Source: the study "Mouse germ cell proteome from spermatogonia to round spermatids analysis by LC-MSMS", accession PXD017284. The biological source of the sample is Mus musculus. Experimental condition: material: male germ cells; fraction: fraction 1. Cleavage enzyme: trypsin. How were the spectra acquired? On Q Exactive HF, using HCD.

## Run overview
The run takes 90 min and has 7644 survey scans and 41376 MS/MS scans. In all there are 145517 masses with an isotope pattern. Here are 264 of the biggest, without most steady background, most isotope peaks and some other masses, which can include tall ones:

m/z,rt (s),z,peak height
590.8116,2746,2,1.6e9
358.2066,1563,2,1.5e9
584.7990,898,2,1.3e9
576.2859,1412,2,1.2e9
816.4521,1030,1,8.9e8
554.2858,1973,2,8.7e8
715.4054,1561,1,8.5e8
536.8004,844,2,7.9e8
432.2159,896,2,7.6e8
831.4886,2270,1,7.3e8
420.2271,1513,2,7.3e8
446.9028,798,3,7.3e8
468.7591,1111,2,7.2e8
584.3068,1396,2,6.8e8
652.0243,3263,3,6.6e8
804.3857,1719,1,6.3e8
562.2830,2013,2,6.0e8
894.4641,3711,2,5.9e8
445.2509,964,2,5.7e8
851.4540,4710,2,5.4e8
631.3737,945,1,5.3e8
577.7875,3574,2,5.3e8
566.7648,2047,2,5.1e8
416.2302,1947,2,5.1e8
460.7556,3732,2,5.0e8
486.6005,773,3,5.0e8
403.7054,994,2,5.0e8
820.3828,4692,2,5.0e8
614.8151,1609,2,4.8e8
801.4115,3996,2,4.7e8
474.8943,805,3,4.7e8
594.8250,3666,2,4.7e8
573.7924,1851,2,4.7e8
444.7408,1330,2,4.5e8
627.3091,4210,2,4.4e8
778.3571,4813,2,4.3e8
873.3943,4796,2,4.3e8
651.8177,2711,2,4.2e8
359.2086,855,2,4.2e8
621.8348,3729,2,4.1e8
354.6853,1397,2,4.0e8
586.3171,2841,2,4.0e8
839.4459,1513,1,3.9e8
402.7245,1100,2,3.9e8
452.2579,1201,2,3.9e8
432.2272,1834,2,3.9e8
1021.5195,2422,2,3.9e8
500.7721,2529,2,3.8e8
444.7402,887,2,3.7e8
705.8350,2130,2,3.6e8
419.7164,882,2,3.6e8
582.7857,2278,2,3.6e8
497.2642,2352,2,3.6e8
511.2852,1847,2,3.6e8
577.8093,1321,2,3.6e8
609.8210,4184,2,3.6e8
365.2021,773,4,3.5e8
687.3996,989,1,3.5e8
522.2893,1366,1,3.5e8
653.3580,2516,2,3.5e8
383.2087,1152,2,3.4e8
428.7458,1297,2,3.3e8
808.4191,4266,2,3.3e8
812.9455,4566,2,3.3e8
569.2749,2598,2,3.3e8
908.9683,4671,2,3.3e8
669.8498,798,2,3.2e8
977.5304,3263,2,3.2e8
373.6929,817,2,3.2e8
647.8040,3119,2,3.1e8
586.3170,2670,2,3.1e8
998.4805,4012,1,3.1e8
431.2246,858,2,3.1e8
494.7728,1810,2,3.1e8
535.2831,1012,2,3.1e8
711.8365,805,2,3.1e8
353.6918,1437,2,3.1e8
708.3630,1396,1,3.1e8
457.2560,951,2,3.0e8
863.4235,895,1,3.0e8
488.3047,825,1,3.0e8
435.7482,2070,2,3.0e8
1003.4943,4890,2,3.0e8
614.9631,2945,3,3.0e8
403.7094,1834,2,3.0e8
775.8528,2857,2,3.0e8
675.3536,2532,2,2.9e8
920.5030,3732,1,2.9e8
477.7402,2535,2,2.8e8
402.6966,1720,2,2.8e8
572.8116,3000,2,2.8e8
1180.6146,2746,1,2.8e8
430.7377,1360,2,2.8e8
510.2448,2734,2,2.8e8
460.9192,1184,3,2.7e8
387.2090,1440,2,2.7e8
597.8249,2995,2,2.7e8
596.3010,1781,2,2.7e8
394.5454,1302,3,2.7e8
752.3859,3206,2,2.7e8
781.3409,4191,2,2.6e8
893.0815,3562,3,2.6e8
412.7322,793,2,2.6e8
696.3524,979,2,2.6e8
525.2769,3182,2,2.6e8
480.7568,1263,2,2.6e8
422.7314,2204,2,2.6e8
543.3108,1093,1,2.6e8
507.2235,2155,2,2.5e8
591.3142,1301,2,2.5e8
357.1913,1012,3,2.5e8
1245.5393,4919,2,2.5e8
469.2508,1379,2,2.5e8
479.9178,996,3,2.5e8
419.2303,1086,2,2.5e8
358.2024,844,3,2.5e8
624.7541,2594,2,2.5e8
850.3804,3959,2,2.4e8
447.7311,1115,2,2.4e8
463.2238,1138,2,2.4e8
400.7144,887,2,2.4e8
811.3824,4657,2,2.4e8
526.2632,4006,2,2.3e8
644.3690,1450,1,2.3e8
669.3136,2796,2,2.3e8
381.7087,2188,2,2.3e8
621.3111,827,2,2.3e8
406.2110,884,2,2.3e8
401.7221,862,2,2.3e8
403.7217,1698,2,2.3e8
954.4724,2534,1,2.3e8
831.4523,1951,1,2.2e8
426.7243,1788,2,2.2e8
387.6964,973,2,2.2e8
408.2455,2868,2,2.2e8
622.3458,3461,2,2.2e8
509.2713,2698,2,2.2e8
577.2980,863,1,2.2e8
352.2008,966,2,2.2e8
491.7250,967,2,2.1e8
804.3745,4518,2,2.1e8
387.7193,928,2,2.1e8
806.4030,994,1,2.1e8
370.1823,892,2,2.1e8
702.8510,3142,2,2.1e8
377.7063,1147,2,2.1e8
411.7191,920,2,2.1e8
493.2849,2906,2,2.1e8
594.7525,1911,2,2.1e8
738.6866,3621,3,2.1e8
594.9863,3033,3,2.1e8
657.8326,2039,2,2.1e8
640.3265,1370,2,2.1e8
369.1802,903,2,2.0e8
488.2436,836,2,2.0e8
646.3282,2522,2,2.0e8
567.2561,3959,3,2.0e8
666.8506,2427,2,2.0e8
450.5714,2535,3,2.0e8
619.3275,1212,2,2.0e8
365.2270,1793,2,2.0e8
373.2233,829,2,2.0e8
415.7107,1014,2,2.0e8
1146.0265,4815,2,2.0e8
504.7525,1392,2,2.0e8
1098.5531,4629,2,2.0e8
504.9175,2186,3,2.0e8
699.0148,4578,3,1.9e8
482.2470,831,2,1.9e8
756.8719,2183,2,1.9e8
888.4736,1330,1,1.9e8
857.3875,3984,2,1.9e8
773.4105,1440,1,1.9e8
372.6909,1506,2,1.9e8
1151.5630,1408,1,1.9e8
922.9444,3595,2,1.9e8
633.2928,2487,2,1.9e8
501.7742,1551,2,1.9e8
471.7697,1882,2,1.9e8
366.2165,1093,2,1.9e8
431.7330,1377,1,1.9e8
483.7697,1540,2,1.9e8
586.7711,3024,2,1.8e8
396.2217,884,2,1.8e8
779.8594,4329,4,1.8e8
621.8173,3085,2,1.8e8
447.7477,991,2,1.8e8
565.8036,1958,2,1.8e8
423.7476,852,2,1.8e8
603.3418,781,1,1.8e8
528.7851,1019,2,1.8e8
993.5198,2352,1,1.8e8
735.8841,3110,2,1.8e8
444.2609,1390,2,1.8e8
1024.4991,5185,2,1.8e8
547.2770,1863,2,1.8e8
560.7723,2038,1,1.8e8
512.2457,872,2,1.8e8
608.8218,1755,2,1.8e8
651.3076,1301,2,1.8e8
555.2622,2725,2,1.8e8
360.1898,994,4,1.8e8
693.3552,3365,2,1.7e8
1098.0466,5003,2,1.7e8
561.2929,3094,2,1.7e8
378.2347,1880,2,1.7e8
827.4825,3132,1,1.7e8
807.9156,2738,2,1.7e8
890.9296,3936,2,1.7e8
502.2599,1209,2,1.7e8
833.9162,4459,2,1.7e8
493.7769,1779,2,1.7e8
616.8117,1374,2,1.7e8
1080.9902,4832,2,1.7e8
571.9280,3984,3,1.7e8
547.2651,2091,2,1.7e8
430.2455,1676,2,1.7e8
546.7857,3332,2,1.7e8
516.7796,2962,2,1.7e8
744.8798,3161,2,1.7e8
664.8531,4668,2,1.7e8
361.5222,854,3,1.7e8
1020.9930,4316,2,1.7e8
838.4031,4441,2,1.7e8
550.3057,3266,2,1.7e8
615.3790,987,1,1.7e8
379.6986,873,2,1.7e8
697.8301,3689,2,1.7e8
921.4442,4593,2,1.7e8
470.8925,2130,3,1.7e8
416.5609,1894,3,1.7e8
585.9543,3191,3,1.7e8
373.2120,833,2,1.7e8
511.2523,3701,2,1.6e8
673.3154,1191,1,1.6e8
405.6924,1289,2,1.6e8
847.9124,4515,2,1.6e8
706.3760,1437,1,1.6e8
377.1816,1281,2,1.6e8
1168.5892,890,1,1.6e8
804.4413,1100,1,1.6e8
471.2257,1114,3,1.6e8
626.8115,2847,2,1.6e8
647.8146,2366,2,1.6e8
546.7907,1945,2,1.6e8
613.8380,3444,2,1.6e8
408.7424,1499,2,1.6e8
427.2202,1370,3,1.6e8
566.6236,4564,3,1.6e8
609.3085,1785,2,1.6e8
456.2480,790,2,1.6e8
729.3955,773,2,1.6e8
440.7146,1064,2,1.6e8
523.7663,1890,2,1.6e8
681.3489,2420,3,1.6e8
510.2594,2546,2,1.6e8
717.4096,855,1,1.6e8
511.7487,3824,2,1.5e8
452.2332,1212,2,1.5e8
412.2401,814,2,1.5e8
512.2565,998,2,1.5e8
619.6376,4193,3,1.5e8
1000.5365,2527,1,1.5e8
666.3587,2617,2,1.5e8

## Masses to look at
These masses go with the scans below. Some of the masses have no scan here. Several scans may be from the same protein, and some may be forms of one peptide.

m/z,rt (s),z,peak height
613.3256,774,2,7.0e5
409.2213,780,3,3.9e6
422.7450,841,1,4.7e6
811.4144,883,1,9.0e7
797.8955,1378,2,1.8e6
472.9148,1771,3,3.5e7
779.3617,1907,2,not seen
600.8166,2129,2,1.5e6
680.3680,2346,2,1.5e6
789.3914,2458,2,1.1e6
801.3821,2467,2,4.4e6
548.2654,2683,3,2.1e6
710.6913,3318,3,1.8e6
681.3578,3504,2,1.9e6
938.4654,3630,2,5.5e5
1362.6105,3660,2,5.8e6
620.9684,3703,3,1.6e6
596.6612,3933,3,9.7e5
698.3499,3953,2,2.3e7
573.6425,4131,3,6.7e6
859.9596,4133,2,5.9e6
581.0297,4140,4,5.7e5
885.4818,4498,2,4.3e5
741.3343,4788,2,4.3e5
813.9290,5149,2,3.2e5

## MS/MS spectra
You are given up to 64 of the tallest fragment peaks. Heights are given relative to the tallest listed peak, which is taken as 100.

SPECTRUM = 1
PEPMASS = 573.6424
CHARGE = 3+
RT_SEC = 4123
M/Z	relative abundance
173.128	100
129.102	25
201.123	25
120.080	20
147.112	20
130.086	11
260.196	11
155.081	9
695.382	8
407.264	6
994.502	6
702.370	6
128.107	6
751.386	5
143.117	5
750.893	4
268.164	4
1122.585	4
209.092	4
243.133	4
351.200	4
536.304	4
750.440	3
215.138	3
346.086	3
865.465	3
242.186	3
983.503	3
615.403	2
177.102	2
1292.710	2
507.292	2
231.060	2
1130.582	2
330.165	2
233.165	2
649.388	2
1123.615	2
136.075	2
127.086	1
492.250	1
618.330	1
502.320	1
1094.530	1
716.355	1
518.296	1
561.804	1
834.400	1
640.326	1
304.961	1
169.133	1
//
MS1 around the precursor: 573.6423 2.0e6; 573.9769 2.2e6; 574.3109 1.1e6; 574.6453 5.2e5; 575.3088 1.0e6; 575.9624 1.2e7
Candidate: SIEPGLKEDTLEFLK [99%]
Protein: Condensin complex subunit 1 (Ncapd2, Q8K2Z4)
Explained peaks: 120.080 [imm(F)]; 127.086 [int(PG-CO)]; 129.102 [y1-H2O]; 130.086 [y1-NH3]; 147.112 [y1]; 155.081 [int(PG)]; 173.128 [a2]; 201.123 [b2]; 215.138 [int(TL)]; 242.186 [y2-H2O]; 243.133 [int(IE)]; 260.196 [y2]; 268.164 [int(PGL)]; 330.165 [b3]; 407.264 [y3]; 518.296 [y4-H2O]; 536.304 [y4]; 561.804 [y9++]; 640.326 [int(PGLKED)]; 649.388 [y5]; 695.382 [y12++]; 750.440 [y6]; 750.893 [y13-H2O++]; 751.386 [y13-NH3++]; 865.465 [y7]; 994.502 [y8]; 1292.710 [y11]

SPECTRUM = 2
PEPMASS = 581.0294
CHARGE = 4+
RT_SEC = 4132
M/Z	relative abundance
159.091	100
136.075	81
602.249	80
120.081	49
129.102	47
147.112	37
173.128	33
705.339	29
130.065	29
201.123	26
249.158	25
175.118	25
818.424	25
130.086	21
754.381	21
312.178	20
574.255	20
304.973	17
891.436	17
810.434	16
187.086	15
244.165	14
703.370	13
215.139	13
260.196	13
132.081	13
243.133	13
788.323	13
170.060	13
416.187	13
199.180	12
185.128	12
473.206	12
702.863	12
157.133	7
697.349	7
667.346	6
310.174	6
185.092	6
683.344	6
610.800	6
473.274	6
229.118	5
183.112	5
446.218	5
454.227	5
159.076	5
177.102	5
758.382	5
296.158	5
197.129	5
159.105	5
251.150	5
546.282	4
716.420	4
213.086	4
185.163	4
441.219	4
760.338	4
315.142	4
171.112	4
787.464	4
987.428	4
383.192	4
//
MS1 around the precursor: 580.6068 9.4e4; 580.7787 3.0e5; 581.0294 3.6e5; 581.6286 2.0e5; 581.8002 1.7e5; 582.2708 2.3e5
Candidate: RGSDGEWQALESLHAELEHR selected as M+1 [99%]
Protein: Centromere-associated protein E (Cenpe, Q6RT24)
Explained peaks: 159.091 [imm(W)]; 175.118 [y1]; 312.178 [y2]; 416.187 [b4]; 441.219 [y3]; 446.218 [y7++]; 473.206 [b5]; 546.282 [y9++]; 574.255 [a6]; 602.249 [b6]; 610.800 [y10++]; 667.346 [y11++]; 683.344 [y5]; 702.863 [y12++]; 703.370 [y12++ 13C]; 754.381 [y6]; 758.382 [y13-NH3++]; 760.338 [a7]; 788.323 [b7]; 891.436 [y7]; 987.428 [b9]

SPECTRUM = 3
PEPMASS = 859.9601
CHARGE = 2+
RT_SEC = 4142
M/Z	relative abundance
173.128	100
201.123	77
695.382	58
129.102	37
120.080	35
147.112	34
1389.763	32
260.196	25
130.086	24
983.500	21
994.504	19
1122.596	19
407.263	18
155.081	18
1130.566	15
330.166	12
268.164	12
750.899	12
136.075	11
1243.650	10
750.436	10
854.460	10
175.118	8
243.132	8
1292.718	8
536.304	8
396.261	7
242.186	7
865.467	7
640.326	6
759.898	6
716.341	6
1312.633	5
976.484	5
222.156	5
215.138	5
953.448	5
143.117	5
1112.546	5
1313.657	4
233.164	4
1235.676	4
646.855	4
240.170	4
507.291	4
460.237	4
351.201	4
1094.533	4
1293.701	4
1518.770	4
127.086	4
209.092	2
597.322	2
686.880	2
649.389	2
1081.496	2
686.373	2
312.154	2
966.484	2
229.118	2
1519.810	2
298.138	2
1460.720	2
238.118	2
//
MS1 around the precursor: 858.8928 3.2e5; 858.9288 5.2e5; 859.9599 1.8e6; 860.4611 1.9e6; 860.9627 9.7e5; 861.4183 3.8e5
Same neutral mass as scan 1, at another charge and at about the same time. Recurring here: that scan's y2, y3, y4, y5, y6, y7, y8 and y12++.
Candidate: SIEPGLKEDTLEFLK [99%]
Protein: Condensin complex subunit 1 (Ncapd2, Q8K2Z4)
Explained peaks: 120.080 [imm(F)]; 127.086 [int(PG-CO)]; 129.102 [y1-H2O]; 130.086 [y1-NH3]; 147.112 [y1]; 155.081 [int(PG)]; 173.128 [a2]; 201.123 [b2]; 215.138 [int(TL)]; 242.186 [y2-H2O]; 243.132 [int(IE)]; 260.196 [y2]; 268.164 [int(PGL)]; 312.154 [b3-H2O]; 330.166 [b3]; 396.261 [int(PGLK)]; 407.263 [y3]; 536.304 [y4]; 597.322 [b6]; 640.326 [int(PGLKED)]; 646.855 [y11++]; 649.389 [y5]; 686.373 [y12-H2O++]; 686.880 [y12-H2O++ 13C]; 695.382 [y12++]; 750.436 [y6]; 750.899 [y13-H2O++]; 759.898 [y13++]; 854.460 [b8]; 865.467 [y7]; 994.504 [y8]; 1122.596 [y9]; 1235.676 [y10]; 1389.763 [y12]

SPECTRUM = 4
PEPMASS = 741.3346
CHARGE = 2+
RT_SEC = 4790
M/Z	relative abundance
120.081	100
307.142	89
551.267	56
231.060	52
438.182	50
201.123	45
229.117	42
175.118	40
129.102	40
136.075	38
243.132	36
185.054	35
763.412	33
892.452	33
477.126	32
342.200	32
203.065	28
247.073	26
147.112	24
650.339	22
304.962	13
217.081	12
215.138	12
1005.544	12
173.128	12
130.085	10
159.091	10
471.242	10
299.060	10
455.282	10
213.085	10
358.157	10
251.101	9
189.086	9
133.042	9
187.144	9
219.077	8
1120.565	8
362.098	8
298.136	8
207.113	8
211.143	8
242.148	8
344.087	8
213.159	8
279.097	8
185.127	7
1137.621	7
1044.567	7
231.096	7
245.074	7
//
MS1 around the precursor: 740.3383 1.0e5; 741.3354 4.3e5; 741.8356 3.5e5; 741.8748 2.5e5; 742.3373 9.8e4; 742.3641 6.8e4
Candidate: DDMDLELVLMC[+57.0215]K [99%]
Protein: Spermatid perinuclear RNA-binding protein (Strbp, Q91WM1)
Explained peaks: 129.102 [y1-H2O]; 130.085 [y1-NH3]; 133.042 [imm(C(cam))]; 147.112 [y1]; 201.123 [int(DL-CO)]; 203.065 [a2]; 213.159 [int(LV)]; 215.138 [int(LE-CO)]; 219.077 [int(DM-CO)]; 229.117 [int(DL)]; 231.060 [b2]; 243.132 [int(LE)]; 247.073 [int(DM)]; 307.142 [y2]; 342.200 [int(ELV)]; 344.087 [b3-H2O]; 358.157 [int(DLE)]; 362.098 [b3]; 438.182 [y3]; 455.282 [int(LELV)]; 471.242 [int(DLEL)]; 477.126 [b4]; 551.267 [y4]; 650.339 [y5]; 763.412 [y6]; 892.452 [y7]; 1005.544 [y8]; 1120.565 [y9]

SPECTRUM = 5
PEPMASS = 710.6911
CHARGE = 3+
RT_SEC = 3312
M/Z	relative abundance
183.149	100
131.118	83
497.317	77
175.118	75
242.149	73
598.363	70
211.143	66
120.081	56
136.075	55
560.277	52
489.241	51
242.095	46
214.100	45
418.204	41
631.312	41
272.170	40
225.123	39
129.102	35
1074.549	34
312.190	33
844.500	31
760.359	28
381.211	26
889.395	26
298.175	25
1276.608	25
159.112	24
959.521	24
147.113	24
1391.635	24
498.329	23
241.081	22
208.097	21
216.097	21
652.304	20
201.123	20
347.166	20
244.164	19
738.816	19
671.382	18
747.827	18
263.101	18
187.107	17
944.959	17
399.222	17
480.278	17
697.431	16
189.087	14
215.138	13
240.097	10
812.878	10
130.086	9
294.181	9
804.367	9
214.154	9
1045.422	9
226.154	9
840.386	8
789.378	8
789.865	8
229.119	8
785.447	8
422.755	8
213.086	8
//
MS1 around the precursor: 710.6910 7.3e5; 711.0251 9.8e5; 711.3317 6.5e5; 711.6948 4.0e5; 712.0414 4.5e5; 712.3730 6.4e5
Candidate: LQPLTSVDSDN[+0.9840]DFVTPKPR [99%]
Protein: Condensin complex subunit 1 (Ncapd2, Q8K2Z4)
Explained peaks: 120.081 [imm(F)]; 175.118 [y1]; 214.154 [a2]; 225.123 [b2-NH3]; 242.149 [b2]; 272.170 [y2]; 294.181 [int(PLT-H2O)]; 298.175 [int(VTP)]; 312.190 [int(PLT)]; 399.222 [int(PLTS)]; 422.755 [y7++]; 497.317 [y4]; 598.363 [y5]; 697.431 [y6]; 789.378 [y14++]; 844.500 [y7]; 944.959 [y17++]; 959.521 [y8]; 1074.549 [y9]; 1276.608 [y11]; 1391.635 [y12]

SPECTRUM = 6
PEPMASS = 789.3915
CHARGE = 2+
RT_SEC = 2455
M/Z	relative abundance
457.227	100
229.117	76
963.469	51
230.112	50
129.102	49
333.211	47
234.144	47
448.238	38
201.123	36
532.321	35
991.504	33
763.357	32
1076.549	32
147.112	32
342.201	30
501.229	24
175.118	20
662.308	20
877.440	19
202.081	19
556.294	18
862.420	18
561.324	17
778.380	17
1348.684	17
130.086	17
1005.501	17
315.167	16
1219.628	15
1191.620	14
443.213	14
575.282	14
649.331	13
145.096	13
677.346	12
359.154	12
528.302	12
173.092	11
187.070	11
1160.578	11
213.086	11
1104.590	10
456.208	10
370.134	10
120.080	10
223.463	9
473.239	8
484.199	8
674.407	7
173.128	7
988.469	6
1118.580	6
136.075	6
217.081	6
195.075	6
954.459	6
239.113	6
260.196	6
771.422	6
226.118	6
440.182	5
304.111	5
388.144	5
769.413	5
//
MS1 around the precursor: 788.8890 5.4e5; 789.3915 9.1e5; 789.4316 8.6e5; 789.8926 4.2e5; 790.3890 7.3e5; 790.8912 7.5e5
Candidate: TQETLQVEC[+57.0215]TQLK [99%]
Protein: Centromere-associated protein E (Cenpe, Q6RT24)
Explained peaks: 129.102 [y1-H2O]; 130.086 [y1-NH3]; 147.112 [y1]; 213.086 [b2-NH3]; 230.112 [b2]; 260.196 [y2]; 359.154 [b3]; 649.331 [y5]; 778.380 [y6]; 877.440 [y7]; 988.469 [y8-NH3]; 1005.501 [y8]; 1118.580 [y9]; 1219.628 [y10]; 1348.684 [y11]
Another precursor seems to contribute: TASESISNLSEAGSVK, charge 2, m/z 790.39; its peaks: 173.092 [b2]; 333.211 [y3]; 677.346 [y7]; 991.504 [y10]; 1104.590 [y11]; 1191.620 [y12]

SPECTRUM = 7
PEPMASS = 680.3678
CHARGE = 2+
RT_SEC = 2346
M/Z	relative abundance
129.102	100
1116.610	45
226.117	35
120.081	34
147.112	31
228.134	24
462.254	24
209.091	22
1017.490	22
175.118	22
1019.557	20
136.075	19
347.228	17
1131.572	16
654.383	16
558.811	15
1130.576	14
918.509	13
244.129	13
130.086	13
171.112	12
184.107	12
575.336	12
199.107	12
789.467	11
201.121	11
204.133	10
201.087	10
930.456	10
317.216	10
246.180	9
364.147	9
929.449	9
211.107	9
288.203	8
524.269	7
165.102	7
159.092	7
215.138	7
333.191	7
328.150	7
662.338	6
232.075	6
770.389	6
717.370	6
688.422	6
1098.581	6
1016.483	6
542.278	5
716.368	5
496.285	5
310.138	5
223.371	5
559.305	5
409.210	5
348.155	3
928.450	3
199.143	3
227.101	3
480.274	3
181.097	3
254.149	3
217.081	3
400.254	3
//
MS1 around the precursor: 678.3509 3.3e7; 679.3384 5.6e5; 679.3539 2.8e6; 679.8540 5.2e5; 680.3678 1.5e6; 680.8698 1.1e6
Candidate: DKPTETLLN[+0.9840]TVK [99%]
Protein: Spermatid perinuclear RNA-binding protein (Strbp, Q91WM1)
Explained peaks: 129.102 [y1-H2O]; 130.086 [y1-NH3]; 147.112 [y1]; 226.117 [b2-H2O]; 227.101 [b2-NH3]; 244.129 [b2]; 246.180 [y2]; 328.150 [b6-NH3++]; 347.228 [y3]; 462.254 [y4]; 542.278 [int(PTETL)]; 558.811 [y10++]; 575.336 [y5]; 688.422 [y6]; 789.467 [y7]; 918.509 [y8]; 1019.557 [y9]; 1116.610 [y10]

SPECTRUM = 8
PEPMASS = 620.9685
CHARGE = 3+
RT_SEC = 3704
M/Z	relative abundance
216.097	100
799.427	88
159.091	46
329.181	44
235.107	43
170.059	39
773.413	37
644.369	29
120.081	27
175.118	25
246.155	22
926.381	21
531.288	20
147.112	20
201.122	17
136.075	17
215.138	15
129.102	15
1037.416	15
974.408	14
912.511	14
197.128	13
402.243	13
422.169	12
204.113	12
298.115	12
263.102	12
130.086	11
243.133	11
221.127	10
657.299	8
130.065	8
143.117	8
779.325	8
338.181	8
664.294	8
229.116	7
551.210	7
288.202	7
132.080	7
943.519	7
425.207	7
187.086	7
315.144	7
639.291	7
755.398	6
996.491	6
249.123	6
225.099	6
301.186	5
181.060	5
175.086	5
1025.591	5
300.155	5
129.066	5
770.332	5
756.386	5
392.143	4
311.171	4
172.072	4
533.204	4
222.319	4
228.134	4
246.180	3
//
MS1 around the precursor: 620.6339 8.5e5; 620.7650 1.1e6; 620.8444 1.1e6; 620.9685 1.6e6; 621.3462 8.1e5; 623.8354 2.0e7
Candidate: TVHSMTMEGIEIENLR selected as M+1 [99%]
Protein: a variant or close relative of Centromere-associated protein E (Cenpe, Q6RT24)
Explained peaks: 175.118 [y1]; 201.122 [b2]; 288.202 [y2]; 300.155 [int(EGI)]; 338.181 [b3]; 402.243 [y3]; 425.207 [b4]; 531.288 [y4]; 639.291 [b6-H2O]; 644.369 [y5]; 657.299 [b6]; 755.398 [y6-H2O]; 756.386 [y6-NH3]; 770.332 [b7-H2O]; 773.413 [y6]; 943.519 [y8]; 974.408 [b9]

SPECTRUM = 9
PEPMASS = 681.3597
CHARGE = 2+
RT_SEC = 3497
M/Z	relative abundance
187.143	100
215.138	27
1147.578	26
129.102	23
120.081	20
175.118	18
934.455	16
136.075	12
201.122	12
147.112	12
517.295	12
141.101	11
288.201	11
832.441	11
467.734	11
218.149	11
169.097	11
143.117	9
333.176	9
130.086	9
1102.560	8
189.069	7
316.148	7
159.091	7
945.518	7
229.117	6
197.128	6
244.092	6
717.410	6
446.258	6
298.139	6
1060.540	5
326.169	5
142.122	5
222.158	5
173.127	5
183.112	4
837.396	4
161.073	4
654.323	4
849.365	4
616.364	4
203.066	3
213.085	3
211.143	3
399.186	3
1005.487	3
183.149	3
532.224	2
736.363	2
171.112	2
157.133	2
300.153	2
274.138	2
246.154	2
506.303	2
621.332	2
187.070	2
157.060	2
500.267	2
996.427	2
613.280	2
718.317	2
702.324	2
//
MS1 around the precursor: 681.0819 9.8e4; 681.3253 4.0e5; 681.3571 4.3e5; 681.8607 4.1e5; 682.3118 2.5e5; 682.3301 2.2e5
Candidate: TLSDLDTVALDAK [99%]
Protein: Centromere-associated protein E (Cenpe, Q6RT24)
Explained peaks: 129.102 [y1-H2O]; 130.086 [y1-NH3]; 143.117 [int(VA-CO)]; 147.112 [y1]; 171.112 [int(VA)]; 187.070 [int(DA)]; 187.143 [a2]; 197.128 [b2-H2O]; 201.122 [y2-NH3]; 203.066 [int(SD)]; 215.138 [b2]; 218.149 [y2]; 229.117 [int(DL)]; 300.153 [int(ALD)]; 316.148 [y3-NH3]; 333.176 [y3]; 399.186 [b4-H2O]; 446.258 [y4]; 500.267 [y5-NH3]; 517.295 [y5]; 616.364 [y6]; 717.410 [y7]; 832.441 [y8]; 945.518 [y9]; 1060.540 [y10]; 1147.578 [y11]
Another precursor seems to contribute: GMAPAPTDDLFAR, charge 2, m/z 681.33; its peaks: 175.118 [y1]; 189.069 [b2]; 246.154 [y2]; 506.303 [y4]; 621.332 [y5]; 736.363 [y6]; 934.455 [y8]

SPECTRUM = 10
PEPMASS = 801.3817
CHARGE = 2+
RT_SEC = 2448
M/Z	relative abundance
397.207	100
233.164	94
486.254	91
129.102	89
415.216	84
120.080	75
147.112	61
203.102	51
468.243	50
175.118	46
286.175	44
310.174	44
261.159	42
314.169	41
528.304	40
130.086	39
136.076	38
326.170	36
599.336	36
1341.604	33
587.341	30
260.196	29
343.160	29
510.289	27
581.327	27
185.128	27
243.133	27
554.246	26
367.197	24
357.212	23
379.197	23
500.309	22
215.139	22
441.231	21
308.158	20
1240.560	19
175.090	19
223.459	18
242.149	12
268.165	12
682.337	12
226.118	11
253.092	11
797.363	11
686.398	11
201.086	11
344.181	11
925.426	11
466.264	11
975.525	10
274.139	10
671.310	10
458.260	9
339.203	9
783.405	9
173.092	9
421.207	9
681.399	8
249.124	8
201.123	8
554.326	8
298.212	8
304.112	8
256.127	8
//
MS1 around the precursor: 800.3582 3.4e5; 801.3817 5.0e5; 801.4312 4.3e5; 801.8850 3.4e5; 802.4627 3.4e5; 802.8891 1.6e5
Candidate: LFTSDLQDKN[+0.9840]EYK [98%]
Protein: Nucleoporin Nup37 (Nup37, Q9CWU9)
Explained peaks: 120.080 [imm(F)]; 129.102 [y1-H2O]; 130.086 [y1-NH3]; 136.076 [imm(Y)]; 147.112 [y1]; 233.164 [a2]; 261.159 [b2]; 304.112 [int(TSD)]; 310.174 [y2]; 421.207 [y3-H2O]; 554.246 [y4]; 671.310 [y11++]; 682.337 [y5]; 797.363 [y6]; 925.426 [y7]; 1240.560 [y10]; 1341.604 [y11]

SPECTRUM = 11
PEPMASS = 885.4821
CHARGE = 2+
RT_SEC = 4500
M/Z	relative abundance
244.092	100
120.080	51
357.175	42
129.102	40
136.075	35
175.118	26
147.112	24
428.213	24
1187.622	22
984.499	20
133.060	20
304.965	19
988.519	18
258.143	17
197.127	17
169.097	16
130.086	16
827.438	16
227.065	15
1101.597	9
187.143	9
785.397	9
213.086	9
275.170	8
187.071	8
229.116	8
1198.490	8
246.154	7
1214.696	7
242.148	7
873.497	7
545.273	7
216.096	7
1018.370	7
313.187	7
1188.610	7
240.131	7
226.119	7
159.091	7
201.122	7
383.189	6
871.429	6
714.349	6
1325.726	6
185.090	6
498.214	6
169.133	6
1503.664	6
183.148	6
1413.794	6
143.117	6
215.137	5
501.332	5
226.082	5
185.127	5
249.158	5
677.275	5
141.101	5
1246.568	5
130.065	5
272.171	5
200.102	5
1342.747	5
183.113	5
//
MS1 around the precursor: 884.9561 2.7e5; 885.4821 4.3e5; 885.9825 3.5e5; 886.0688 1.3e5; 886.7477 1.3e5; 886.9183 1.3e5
Candidate: DQLAQLLDEKDLLQK [99%]
Protein: Centromere-associated protein E (Cenpe, Q6RT24)
Explained peaks: 129.102 [y1-H2O]; 130.086 [y1-NH3]; 147.112 [y1]; 216.096 [a2]; 226.082 [b2-H2O]; 227.065 [b2-NH3]; 244.092 [b2]; 258.143 [y2-NH3]; 275.170 [y2]; 313.187 [int(QLA)]; 357.175 [b3]; 428.213 [b4]; 501.332 [y4]; 873.497 [y7]; 988.519 [y8]; 1101.597 [y9]; 1214.696 [y10]; 1325.726 [y11-NH3]; 1342.747 [y11]; 1413.794 [y12]

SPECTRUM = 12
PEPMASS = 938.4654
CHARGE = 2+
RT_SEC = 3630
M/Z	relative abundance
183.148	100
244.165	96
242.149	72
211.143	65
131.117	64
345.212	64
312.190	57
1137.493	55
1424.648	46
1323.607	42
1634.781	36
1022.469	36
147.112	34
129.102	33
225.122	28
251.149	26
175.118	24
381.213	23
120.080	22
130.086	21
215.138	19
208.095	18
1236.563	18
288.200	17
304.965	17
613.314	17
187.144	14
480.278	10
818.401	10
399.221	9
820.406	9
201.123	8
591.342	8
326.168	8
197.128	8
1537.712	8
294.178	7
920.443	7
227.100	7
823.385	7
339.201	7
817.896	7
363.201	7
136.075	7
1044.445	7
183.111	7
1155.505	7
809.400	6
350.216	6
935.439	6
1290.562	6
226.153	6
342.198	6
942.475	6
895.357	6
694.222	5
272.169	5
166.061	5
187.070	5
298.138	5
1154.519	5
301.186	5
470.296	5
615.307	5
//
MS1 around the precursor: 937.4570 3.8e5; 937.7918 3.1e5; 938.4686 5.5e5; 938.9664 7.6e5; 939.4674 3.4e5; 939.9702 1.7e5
Compared with scan 5, the neutral mass is about 254.14 Da lighter. Shared peaks include that scan's b2. Shifted by that mass, divided by the ion's charge: scan 5's y9 to 820.406 (y7 here), y11 to 1022.469 (y9 here), y12 to 1137.493 (y10 here), y17++ to 817.896 (y15++ here).
Candidate: LQPLTSVDSDNDFVTPK [99%]
Protein: Condensin complex subunit 1 (Ncapd2, Q8K2Z4)
Explained peaks: 120.080 [imm(F)]; 129.102 [y1-H2O]; 130.086 [y1-NH3]; 147.112 [y1]; 183.111 [int(VT-H2O)]; 183.148 [int(PL-CO)]; 187.144 [int(LT-CO)]; 197.128 [int(LT-H2O)]; 201.123 [int(VT)]; 211.143 [int(PL)]; 215.138 [int(LT)]; 225.122 [b2-NH3]; 226.153 [y2-H2O]; 242.149 [b2]; 244.165 [y2]; 294.178 [int(PLT-H2O)]; 312.190 [int(PLT)]; 339.201 [b3]; 345.212 [y3]; 399.221 [int(PLTS)]; 591.342 [y5]; 613.314 [int(PLTSVD)]; 817.896 [y15++]; 818.401 [y15++ 13C]; 820.406 [y7]; 935.439 [y8]; 1022.469 [y9]; 1137.493 [y10]; 1236.563 [y11]; 1323.607 [y12]; 1424.648 [y13]; 1537.712 [y14]; 1634.781 [y15]

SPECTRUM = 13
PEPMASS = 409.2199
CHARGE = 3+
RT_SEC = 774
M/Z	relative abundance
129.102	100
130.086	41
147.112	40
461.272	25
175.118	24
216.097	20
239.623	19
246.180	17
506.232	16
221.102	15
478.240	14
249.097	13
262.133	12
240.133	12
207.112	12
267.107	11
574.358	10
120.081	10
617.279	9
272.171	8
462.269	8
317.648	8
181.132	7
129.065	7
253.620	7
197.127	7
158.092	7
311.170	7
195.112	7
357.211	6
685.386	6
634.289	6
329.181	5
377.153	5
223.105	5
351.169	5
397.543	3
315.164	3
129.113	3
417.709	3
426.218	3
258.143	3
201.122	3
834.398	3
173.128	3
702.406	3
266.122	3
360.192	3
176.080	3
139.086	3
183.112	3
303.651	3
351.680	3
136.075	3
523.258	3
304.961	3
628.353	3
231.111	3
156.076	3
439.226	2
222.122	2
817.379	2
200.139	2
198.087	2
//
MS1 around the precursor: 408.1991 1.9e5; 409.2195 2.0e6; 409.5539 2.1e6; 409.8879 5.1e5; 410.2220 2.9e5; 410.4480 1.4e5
Candidate: EKEHQLSQVK [99%]
Protein: Centromere-associated protein E (Cenpe, Q6RT24)
Explained peaks: 129.102 [y1-H2O]; 130.086 [y1-NH3]; 147.112 [y1]; 240.133 [b2-H2O]; 246.180 [y2]; 253.620 [b4-H2O++]; 258.143 [b2]; 311.170 [int(QLS-H2O)]; 315.164 [int(SQV)]; 317.648 [b5-H2O++]; 329.181 [int(QLS)]; 357.211 [y3-NH3]; 417.709 [b7-H2O++]; 461.272 [y4]; 506.232 [b4-H2O]; 523.258 [int(KEHQ)]; 574.358 [y5]; 634.289 [b5-H2O]; 685.386 [y6-NH3]; 702.406 [y6]; 834.398 [b7-H2O]

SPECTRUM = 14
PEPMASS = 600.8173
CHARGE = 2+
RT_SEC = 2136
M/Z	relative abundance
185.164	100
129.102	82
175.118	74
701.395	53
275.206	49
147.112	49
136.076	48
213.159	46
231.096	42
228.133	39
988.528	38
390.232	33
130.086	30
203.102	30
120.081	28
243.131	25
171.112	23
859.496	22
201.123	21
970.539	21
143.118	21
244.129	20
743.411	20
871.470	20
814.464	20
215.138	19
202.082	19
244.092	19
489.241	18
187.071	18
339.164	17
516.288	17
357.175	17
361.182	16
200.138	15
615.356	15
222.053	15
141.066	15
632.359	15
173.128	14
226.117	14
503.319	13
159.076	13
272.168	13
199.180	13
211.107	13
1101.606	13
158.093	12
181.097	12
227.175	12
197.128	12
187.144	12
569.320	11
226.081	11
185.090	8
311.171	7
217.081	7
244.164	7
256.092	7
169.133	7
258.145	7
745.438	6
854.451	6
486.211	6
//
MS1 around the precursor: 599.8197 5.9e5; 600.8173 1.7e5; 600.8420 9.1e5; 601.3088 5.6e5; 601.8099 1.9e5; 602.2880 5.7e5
Candidate: TEVQQVLNNR [99%]
Protein: Centromere-associated protein E (Cenpe, Q6RT24)
Explained peaks: 158.093 [y1-NH3]; 175.118 [y1]; 203.102 [a2]; 231.096 [b2]; 516.288 [y4]; 615.356 [y5]; 743.411 [y6]; 854.451 [y7-NH3]; 871.470 [y7]; 970.539 [y8]

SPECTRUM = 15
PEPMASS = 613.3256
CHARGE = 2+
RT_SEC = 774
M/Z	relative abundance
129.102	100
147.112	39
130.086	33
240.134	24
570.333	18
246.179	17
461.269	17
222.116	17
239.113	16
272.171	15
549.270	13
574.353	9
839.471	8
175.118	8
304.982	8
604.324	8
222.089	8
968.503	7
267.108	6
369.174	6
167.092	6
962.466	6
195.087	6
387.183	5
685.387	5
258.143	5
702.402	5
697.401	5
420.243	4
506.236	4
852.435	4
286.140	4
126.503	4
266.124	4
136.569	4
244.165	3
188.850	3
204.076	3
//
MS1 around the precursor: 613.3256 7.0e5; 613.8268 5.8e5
The same neutral mass as scan 13, at another charge and at about the same time. Recurring here: that scan's b2, y1, y2, y4, y5 and y6.
Candidate: EKEHQLSQVK [99%]
Protein: Centromere-associated protein E (Cenpe, Q6RT24)
Explained peaks: 129.102 [y1-H2O]; 130.086 [y1-NH3]; 147.112 [y1]; 239.113 [int(EH-CO)]; 240.134 [b2-H2O]; 246.179 [y2]; 258.143 [b2]; 266.124 [int(HQ)]; 267.108 [int(EH)]; 369.174 [b3-H2O]; 387.183 [b3]; 420.243 [y7++]; 461.269 [y4]; 506.236 [b4-H2O]; 574.353 [y5]; 604.324 [prec-H2O++]; 685.387 [y6-NH3]; 702.402 [y6]; 839.471 [y7]; 962.466 [b8-H2O]; 968.503 [y8]

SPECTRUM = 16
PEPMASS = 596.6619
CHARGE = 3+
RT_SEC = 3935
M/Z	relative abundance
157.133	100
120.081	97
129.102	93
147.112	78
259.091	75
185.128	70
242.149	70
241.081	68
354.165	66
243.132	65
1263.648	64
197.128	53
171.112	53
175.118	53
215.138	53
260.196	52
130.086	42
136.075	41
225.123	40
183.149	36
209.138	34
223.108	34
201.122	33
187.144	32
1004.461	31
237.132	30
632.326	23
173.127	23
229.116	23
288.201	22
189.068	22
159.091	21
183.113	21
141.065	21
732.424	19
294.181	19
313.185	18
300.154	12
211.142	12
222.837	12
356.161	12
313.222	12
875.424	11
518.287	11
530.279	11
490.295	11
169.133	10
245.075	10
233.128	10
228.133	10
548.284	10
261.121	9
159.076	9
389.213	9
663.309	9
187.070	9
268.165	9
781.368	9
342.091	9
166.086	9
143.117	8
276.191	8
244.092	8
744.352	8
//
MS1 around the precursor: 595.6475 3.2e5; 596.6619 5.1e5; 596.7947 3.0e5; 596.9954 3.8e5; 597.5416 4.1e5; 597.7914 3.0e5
Candidate: IALGAVPYKEEIEDLK [90%]
Protein: Centromere-associated protein E (Cenpe, Q6RT24)
Explained peaks: 129.102 [y1-H2O]; 130.086 [y1-NH3]; 136.075 [imm(Y)]; 147.112 [y1]; 157.133 [a2]; 185.128 [b2]; 228.133 [int(GAV)]; 242.149 [int(ALG)]; 260.196 [y2]; 268.165 [int(AVP)]; 313.185 [int(ALGA)]; 632.326 [y10++]; 875.424 [y7]; 1263.648 [y10]

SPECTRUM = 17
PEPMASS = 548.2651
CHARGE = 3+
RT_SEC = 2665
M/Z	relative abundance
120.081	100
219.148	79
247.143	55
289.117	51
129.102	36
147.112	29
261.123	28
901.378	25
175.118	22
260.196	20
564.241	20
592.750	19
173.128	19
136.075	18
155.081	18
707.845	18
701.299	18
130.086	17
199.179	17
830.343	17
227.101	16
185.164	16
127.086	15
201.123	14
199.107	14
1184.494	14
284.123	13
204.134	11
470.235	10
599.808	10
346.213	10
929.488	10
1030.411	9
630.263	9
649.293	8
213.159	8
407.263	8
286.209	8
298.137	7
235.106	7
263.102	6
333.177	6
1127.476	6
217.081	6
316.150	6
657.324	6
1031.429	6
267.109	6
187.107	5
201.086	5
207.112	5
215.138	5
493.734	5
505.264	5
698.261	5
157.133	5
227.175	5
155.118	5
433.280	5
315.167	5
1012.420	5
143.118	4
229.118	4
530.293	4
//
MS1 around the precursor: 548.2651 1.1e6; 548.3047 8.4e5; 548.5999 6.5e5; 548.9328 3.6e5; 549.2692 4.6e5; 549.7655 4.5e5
Candidate: VFVLGPEAEAC[+57.0215]HEGK [99%]
Protein: Splicing factor, arginine/serine-rich 19 (Scaf1, Q5U4C3)
Explained peaks: 120.081 [imm(F)]; 127.086 [int(GP-CO)]; 129.102 [y1-H2O]; 130.086 [y1-NH3]; 147.112 [y1]; 155.081 [int(GP)]; 185.164 [int(VL-CO)]; 187.107 [y2-NH3]; 199.107 [int(PE-CO)]; 201.086 [int(EA)]; 204.134 [y2]; 213.159 [int(VL)]; 219.148 [a2]; 227.101 [int(PE)]; 247.143 [b2]; 267.109 [int(HE)]; 284.123 [int(GPE)]; 298.137 [int(PEA)]; 315.167 [y3-H2O]; 316.150 [y3-NH3]; 333.177 [y3]; 346.213 [b3]; 470.235 [y4]; 564.241 [y10++]; 592.750 [y11++]; 630.263 [y5]; 649.293 [y12++]; 701.299 [y6]; 830.343 [y7]; 901.378 [y8]; 1012.420 [y9-H2O]; 1030.411 [y9]; 1127.476 [y10]; 1184.494 [y11]

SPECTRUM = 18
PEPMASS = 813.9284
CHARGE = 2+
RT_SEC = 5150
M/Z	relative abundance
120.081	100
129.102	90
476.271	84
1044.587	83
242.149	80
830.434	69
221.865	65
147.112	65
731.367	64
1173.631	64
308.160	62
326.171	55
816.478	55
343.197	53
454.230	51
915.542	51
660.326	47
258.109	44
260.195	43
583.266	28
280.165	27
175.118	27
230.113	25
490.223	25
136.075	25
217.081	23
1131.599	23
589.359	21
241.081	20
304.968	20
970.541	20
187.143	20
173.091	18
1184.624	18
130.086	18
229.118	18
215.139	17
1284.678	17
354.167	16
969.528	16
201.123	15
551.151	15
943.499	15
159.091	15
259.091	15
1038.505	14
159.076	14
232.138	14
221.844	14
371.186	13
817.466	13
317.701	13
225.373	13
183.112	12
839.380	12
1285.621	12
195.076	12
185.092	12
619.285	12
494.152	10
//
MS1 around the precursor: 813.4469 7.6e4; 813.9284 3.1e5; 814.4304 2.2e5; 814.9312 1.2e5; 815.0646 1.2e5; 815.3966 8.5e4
Candidate: [-17.0265]-QTLQEEVNLLSELK [99%]
Protein: Centromere-associated protein E (Cenpe, Q6RT24)
Explained peaks: 129.102 [y1-H2O]; 130.086 [y1-NH3]; 147.112 [y1]; 185.092 [a2]; 195.076 [b2-H2O]; 260.195 [y2]; 308.160 [b3-H2O]; 326.171 [b3]; 343.197 [int(TLQ)]; 454.230 [b4]; 476.271 [y4]; 583.266 [b5]; 589.359 [y5]; 816.478 [y7]; 915.542 [y8]; 1038.505 [b9]; 1044.587 [y9]; 1173.631 [y10]; 1284.678 [y11-NH3]

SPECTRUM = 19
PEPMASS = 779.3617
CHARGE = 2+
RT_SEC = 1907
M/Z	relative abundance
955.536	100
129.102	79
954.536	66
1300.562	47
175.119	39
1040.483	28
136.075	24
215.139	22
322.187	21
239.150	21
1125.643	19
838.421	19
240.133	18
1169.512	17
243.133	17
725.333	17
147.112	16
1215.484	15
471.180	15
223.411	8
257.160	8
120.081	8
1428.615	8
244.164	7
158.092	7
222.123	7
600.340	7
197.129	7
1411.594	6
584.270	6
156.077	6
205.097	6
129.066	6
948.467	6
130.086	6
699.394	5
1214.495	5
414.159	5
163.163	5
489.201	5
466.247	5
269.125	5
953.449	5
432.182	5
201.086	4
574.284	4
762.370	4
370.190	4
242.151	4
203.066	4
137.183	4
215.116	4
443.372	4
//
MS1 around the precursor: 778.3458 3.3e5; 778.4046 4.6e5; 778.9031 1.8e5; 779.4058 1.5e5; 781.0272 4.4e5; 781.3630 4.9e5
Candidate: KQMESDIQMYQR selected as M+1 [99%]
Protein: Centromere-associated protein E (Cenpe, Q6RT24)
Explained peaks: 136.075 [imm(Y)]; 158.092 [y1-NH3]; 175.119 [y1]; 239.150 [b2-H2O]; 240.133 [b2-NH3]; 257.160 [b2]; 370.190 [b3-H2O]; 466.247 [y3]; 725.333 [y5]; 838.421 [y6]; 953.449 [y7]; 1040.483 [y8]; 1169.512 [y9]; 1300.562 [y10]; 1411.594 [y11-NH3]; 1428.615 [y11]

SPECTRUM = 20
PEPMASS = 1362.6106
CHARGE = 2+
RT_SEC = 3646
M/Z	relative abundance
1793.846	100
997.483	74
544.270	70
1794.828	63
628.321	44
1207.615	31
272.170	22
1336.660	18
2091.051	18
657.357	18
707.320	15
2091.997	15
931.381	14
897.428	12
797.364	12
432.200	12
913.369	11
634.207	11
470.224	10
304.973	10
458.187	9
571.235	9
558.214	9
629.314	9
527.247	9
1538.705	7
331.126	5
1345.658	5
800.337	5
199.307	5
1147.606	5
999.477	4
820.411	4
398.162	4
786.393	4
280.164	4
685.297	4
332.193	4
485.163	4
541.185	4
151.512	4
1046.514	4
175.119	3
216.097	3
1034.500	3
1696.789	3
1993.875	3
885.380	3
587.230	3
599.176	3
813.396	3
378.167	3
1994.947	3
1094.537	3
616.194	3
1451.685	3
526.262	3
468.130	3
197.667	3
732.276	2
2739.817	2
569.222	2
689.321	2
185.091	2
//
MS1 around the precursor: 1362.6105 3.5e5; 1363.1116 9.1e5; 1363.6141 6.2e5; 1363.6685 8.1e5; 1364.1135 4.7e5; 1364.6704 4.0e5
Candidate: GDSQDMPSLPGTSDEPIPSGQPVC[+57.0215]PR [99%]
Protein: Germ cell nuclear acidic protein (Gcna, A0A1D9BZF0)
Explained peaks: 175.119 [y1]; 185.091 [int(PS)]; 216.097 [int(SQ)]; 272.170 [y2]; 331.126 [int(DSQ)]; 432.200 [y3]; 458.187 [int(PGTSD)]; 485.163 [b5-H2O]; 587.230 [int(PGTSDE)]; 616.194 [b6-H2O]; 628.321 [y5]; 634.207 [b6]; 813.396 [y7]; 897.428 [y17++]; 913.369 [b9-H2O]; 931.381 [b9]; 997.483 [y9]; 1207.615 [y11]; 1336.660 [y12]; 1451.685 [y13]; 1538.705 [y14]; 1696.789 [y16]; 1793.846 [y17]

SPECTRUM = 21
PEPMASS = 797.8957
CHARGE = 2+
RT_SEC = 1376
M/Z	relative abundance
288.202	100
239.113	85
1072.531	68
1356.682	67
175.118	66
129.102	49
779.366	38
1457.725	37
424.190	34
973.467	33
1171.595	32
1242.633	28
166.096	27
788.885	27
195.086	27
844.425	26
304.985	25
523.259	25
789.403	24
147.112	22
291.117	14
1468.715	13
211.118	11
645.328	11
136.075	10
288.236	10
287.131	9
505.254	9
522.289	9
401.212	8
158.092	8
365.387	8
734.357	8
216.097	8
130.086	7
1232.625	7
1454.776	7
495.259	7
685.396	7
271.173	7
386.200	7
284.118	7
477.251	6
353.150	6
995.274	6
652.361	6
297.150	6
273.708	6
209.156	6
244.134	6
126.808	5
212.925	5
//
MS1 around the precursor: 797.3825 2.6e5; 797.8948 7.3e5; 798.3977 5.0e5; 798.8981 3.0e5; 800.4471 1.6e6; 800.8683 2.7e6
Candidate: HTNAVVEAQNQDLR [99%]
Protein: Centromere-associated protein E (Cenpe, Q6RT24)
Explained peaks: 158.092 [y1-NH3]; 175.118 [y1]; 211.118 [a2]; 216.097 [int(TN)]; 239.113 [b2]; 271.173 [y2-NH3]; 287.131 [int(TNA)]; 288.202 [y2]; 353.150 [b3]; 386.200 [y3-NH3]; 424.190 [b4]; 505.254 [b5-H2O]; 523.259 [b5]; 645.328 [y5]; 788.885 [prec-H2O++]; 844.425 [y7]; 973.467 [y8]; 1072.531 [y9]; 1171.595 [y10]; 1242.633 [y11]; 1356.682 [y12]; 1457.725 [y13]

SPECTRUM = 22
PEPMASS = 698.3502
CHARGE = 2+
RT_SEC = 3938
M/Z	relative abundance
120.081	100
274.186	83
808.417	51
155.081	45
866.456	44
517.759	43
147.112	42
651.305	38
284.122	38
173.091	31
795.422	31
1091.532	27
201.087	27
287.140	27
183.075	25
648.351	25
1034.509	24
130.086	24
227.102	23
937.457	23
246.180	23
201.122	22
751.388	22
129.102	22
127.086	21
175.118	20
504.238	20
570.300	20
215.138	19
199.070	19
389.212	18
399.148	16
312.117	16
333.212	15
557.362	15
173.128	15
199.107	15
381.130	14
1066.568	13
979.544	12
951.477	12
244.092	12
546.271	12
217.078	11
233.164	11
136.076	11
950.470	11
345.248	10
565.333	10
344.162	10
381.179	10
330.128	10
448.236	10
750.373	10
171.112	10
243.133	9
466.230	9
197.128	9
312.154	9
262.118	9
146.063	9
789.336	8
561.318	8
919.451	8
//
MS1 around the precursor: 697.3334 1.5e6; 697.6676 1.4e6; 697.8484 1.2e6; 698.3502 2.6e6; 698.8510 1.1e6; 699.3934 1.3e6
Candidate: EAESLAFSLDSVK [99%]
Protein: Centromere-associated protein E (Cenpe, Q6RT24)
Explained peaks: 120.081 [imm(F)]; 129.102 [y1-H2O]; 130.086 [y1-NH3]; 147.112 [y1]; 173.091 [a2]; 183.075 [b2-H2O]; 201.087 [b2]; 246.180 [y2]; 312.117 [b3-H2O]; 330.128 [b3]; 333.212 [y3]; 389.212 [y7-H2O++]; 399.148 [b4-H2O]; 448.236 [y4]; 561.318 [y5]; 648.351 [y6]; 795.422 [y7]; 866.456 [y8]; 979.544 [y9]; 1066.568 [y10]

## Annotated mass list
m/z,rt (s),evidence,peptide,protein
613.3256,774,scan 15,EKEHQLSQVK,Cenpe
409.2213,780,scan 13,EKEHQLSQVK,Cenpe
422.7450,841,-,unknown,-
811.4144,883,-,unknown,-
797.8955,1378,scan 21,HTNAVVEAQNQDLR,Cenpe
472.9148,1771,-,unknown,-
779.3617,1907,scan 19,KQMESDIQMYQR selected as M+1,Cenpe
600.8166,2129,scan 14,TEVQQVLNNR,Cenpe
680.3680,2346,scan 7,DKPTETLLN[+0.9840]TVK,Strbp
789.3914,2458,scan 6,TQETLQVEC[+57.0215]TQLK,Cenpe
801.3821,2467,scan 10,LFTSDLQDKN[+0.9840]EYK,Nup37
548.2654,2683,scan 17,VFVLGPEAEAC[+57.0215]HEGK,Scaf1
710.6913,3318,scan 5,LQPLTSVDSDN[+0.9840]DFVTPKPR,Ncapd2
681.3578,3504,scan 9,TLSDLDTVALDAK,Cenpe
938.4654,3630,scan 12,LQPLTSVDSDNDFVTPK,Ncapd2
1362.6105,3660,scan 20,GDSQDMPSLPGTSDEPIPSGQPVC[+57.0215]PR,Gcna
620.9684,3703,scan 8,TVHSMTMEGIEIENLR selected as M+1,a variant or close relative of Cenpe
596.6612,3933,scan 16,IALGAVPYKEEIEDLK,Cenpe
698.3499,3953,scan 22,EAESLAFSLDSVK,Cenpe
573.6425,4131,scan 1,SIEPGLKEDTLEFLK,Ncapd2
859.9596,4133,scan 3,SIEPGLKEDTLEFLK,Ncapd2
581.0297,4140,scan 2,RGSDGEWQALESLHAELEHR selected as M+1,Cenpe
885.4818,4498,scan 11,DQLAQLLDEKDLLQK,Cenpe
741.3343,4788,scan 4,DDMDLELVLMC[+57.0215]K,Strbp
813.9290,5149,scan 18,[-17.0265]-QTLQEEVNLLSELK,Cenpe

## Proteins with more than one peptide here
- Scans 1, 3, 5 and 12: 3 peptides of Condensin complex subunit 1 (Ncapd2, Q8K2Z4). These scans cover residues 72-86 and 1315-1333 of its 1392 residues.
- Scans 2, 6, 8, 9, 11, 13, 14, 15, 16, 18, 19, 21 and 22: 12 peptides of Centromere-associated protein E (Cenpe, Q6RT24) or of its close relatives.
- Scans 4 and 7: 2 peptides of Spermatid perinuclear RNA-binding protein (Strbp, Q91WM1). These scans cover residues 99-122 of its 672 residues.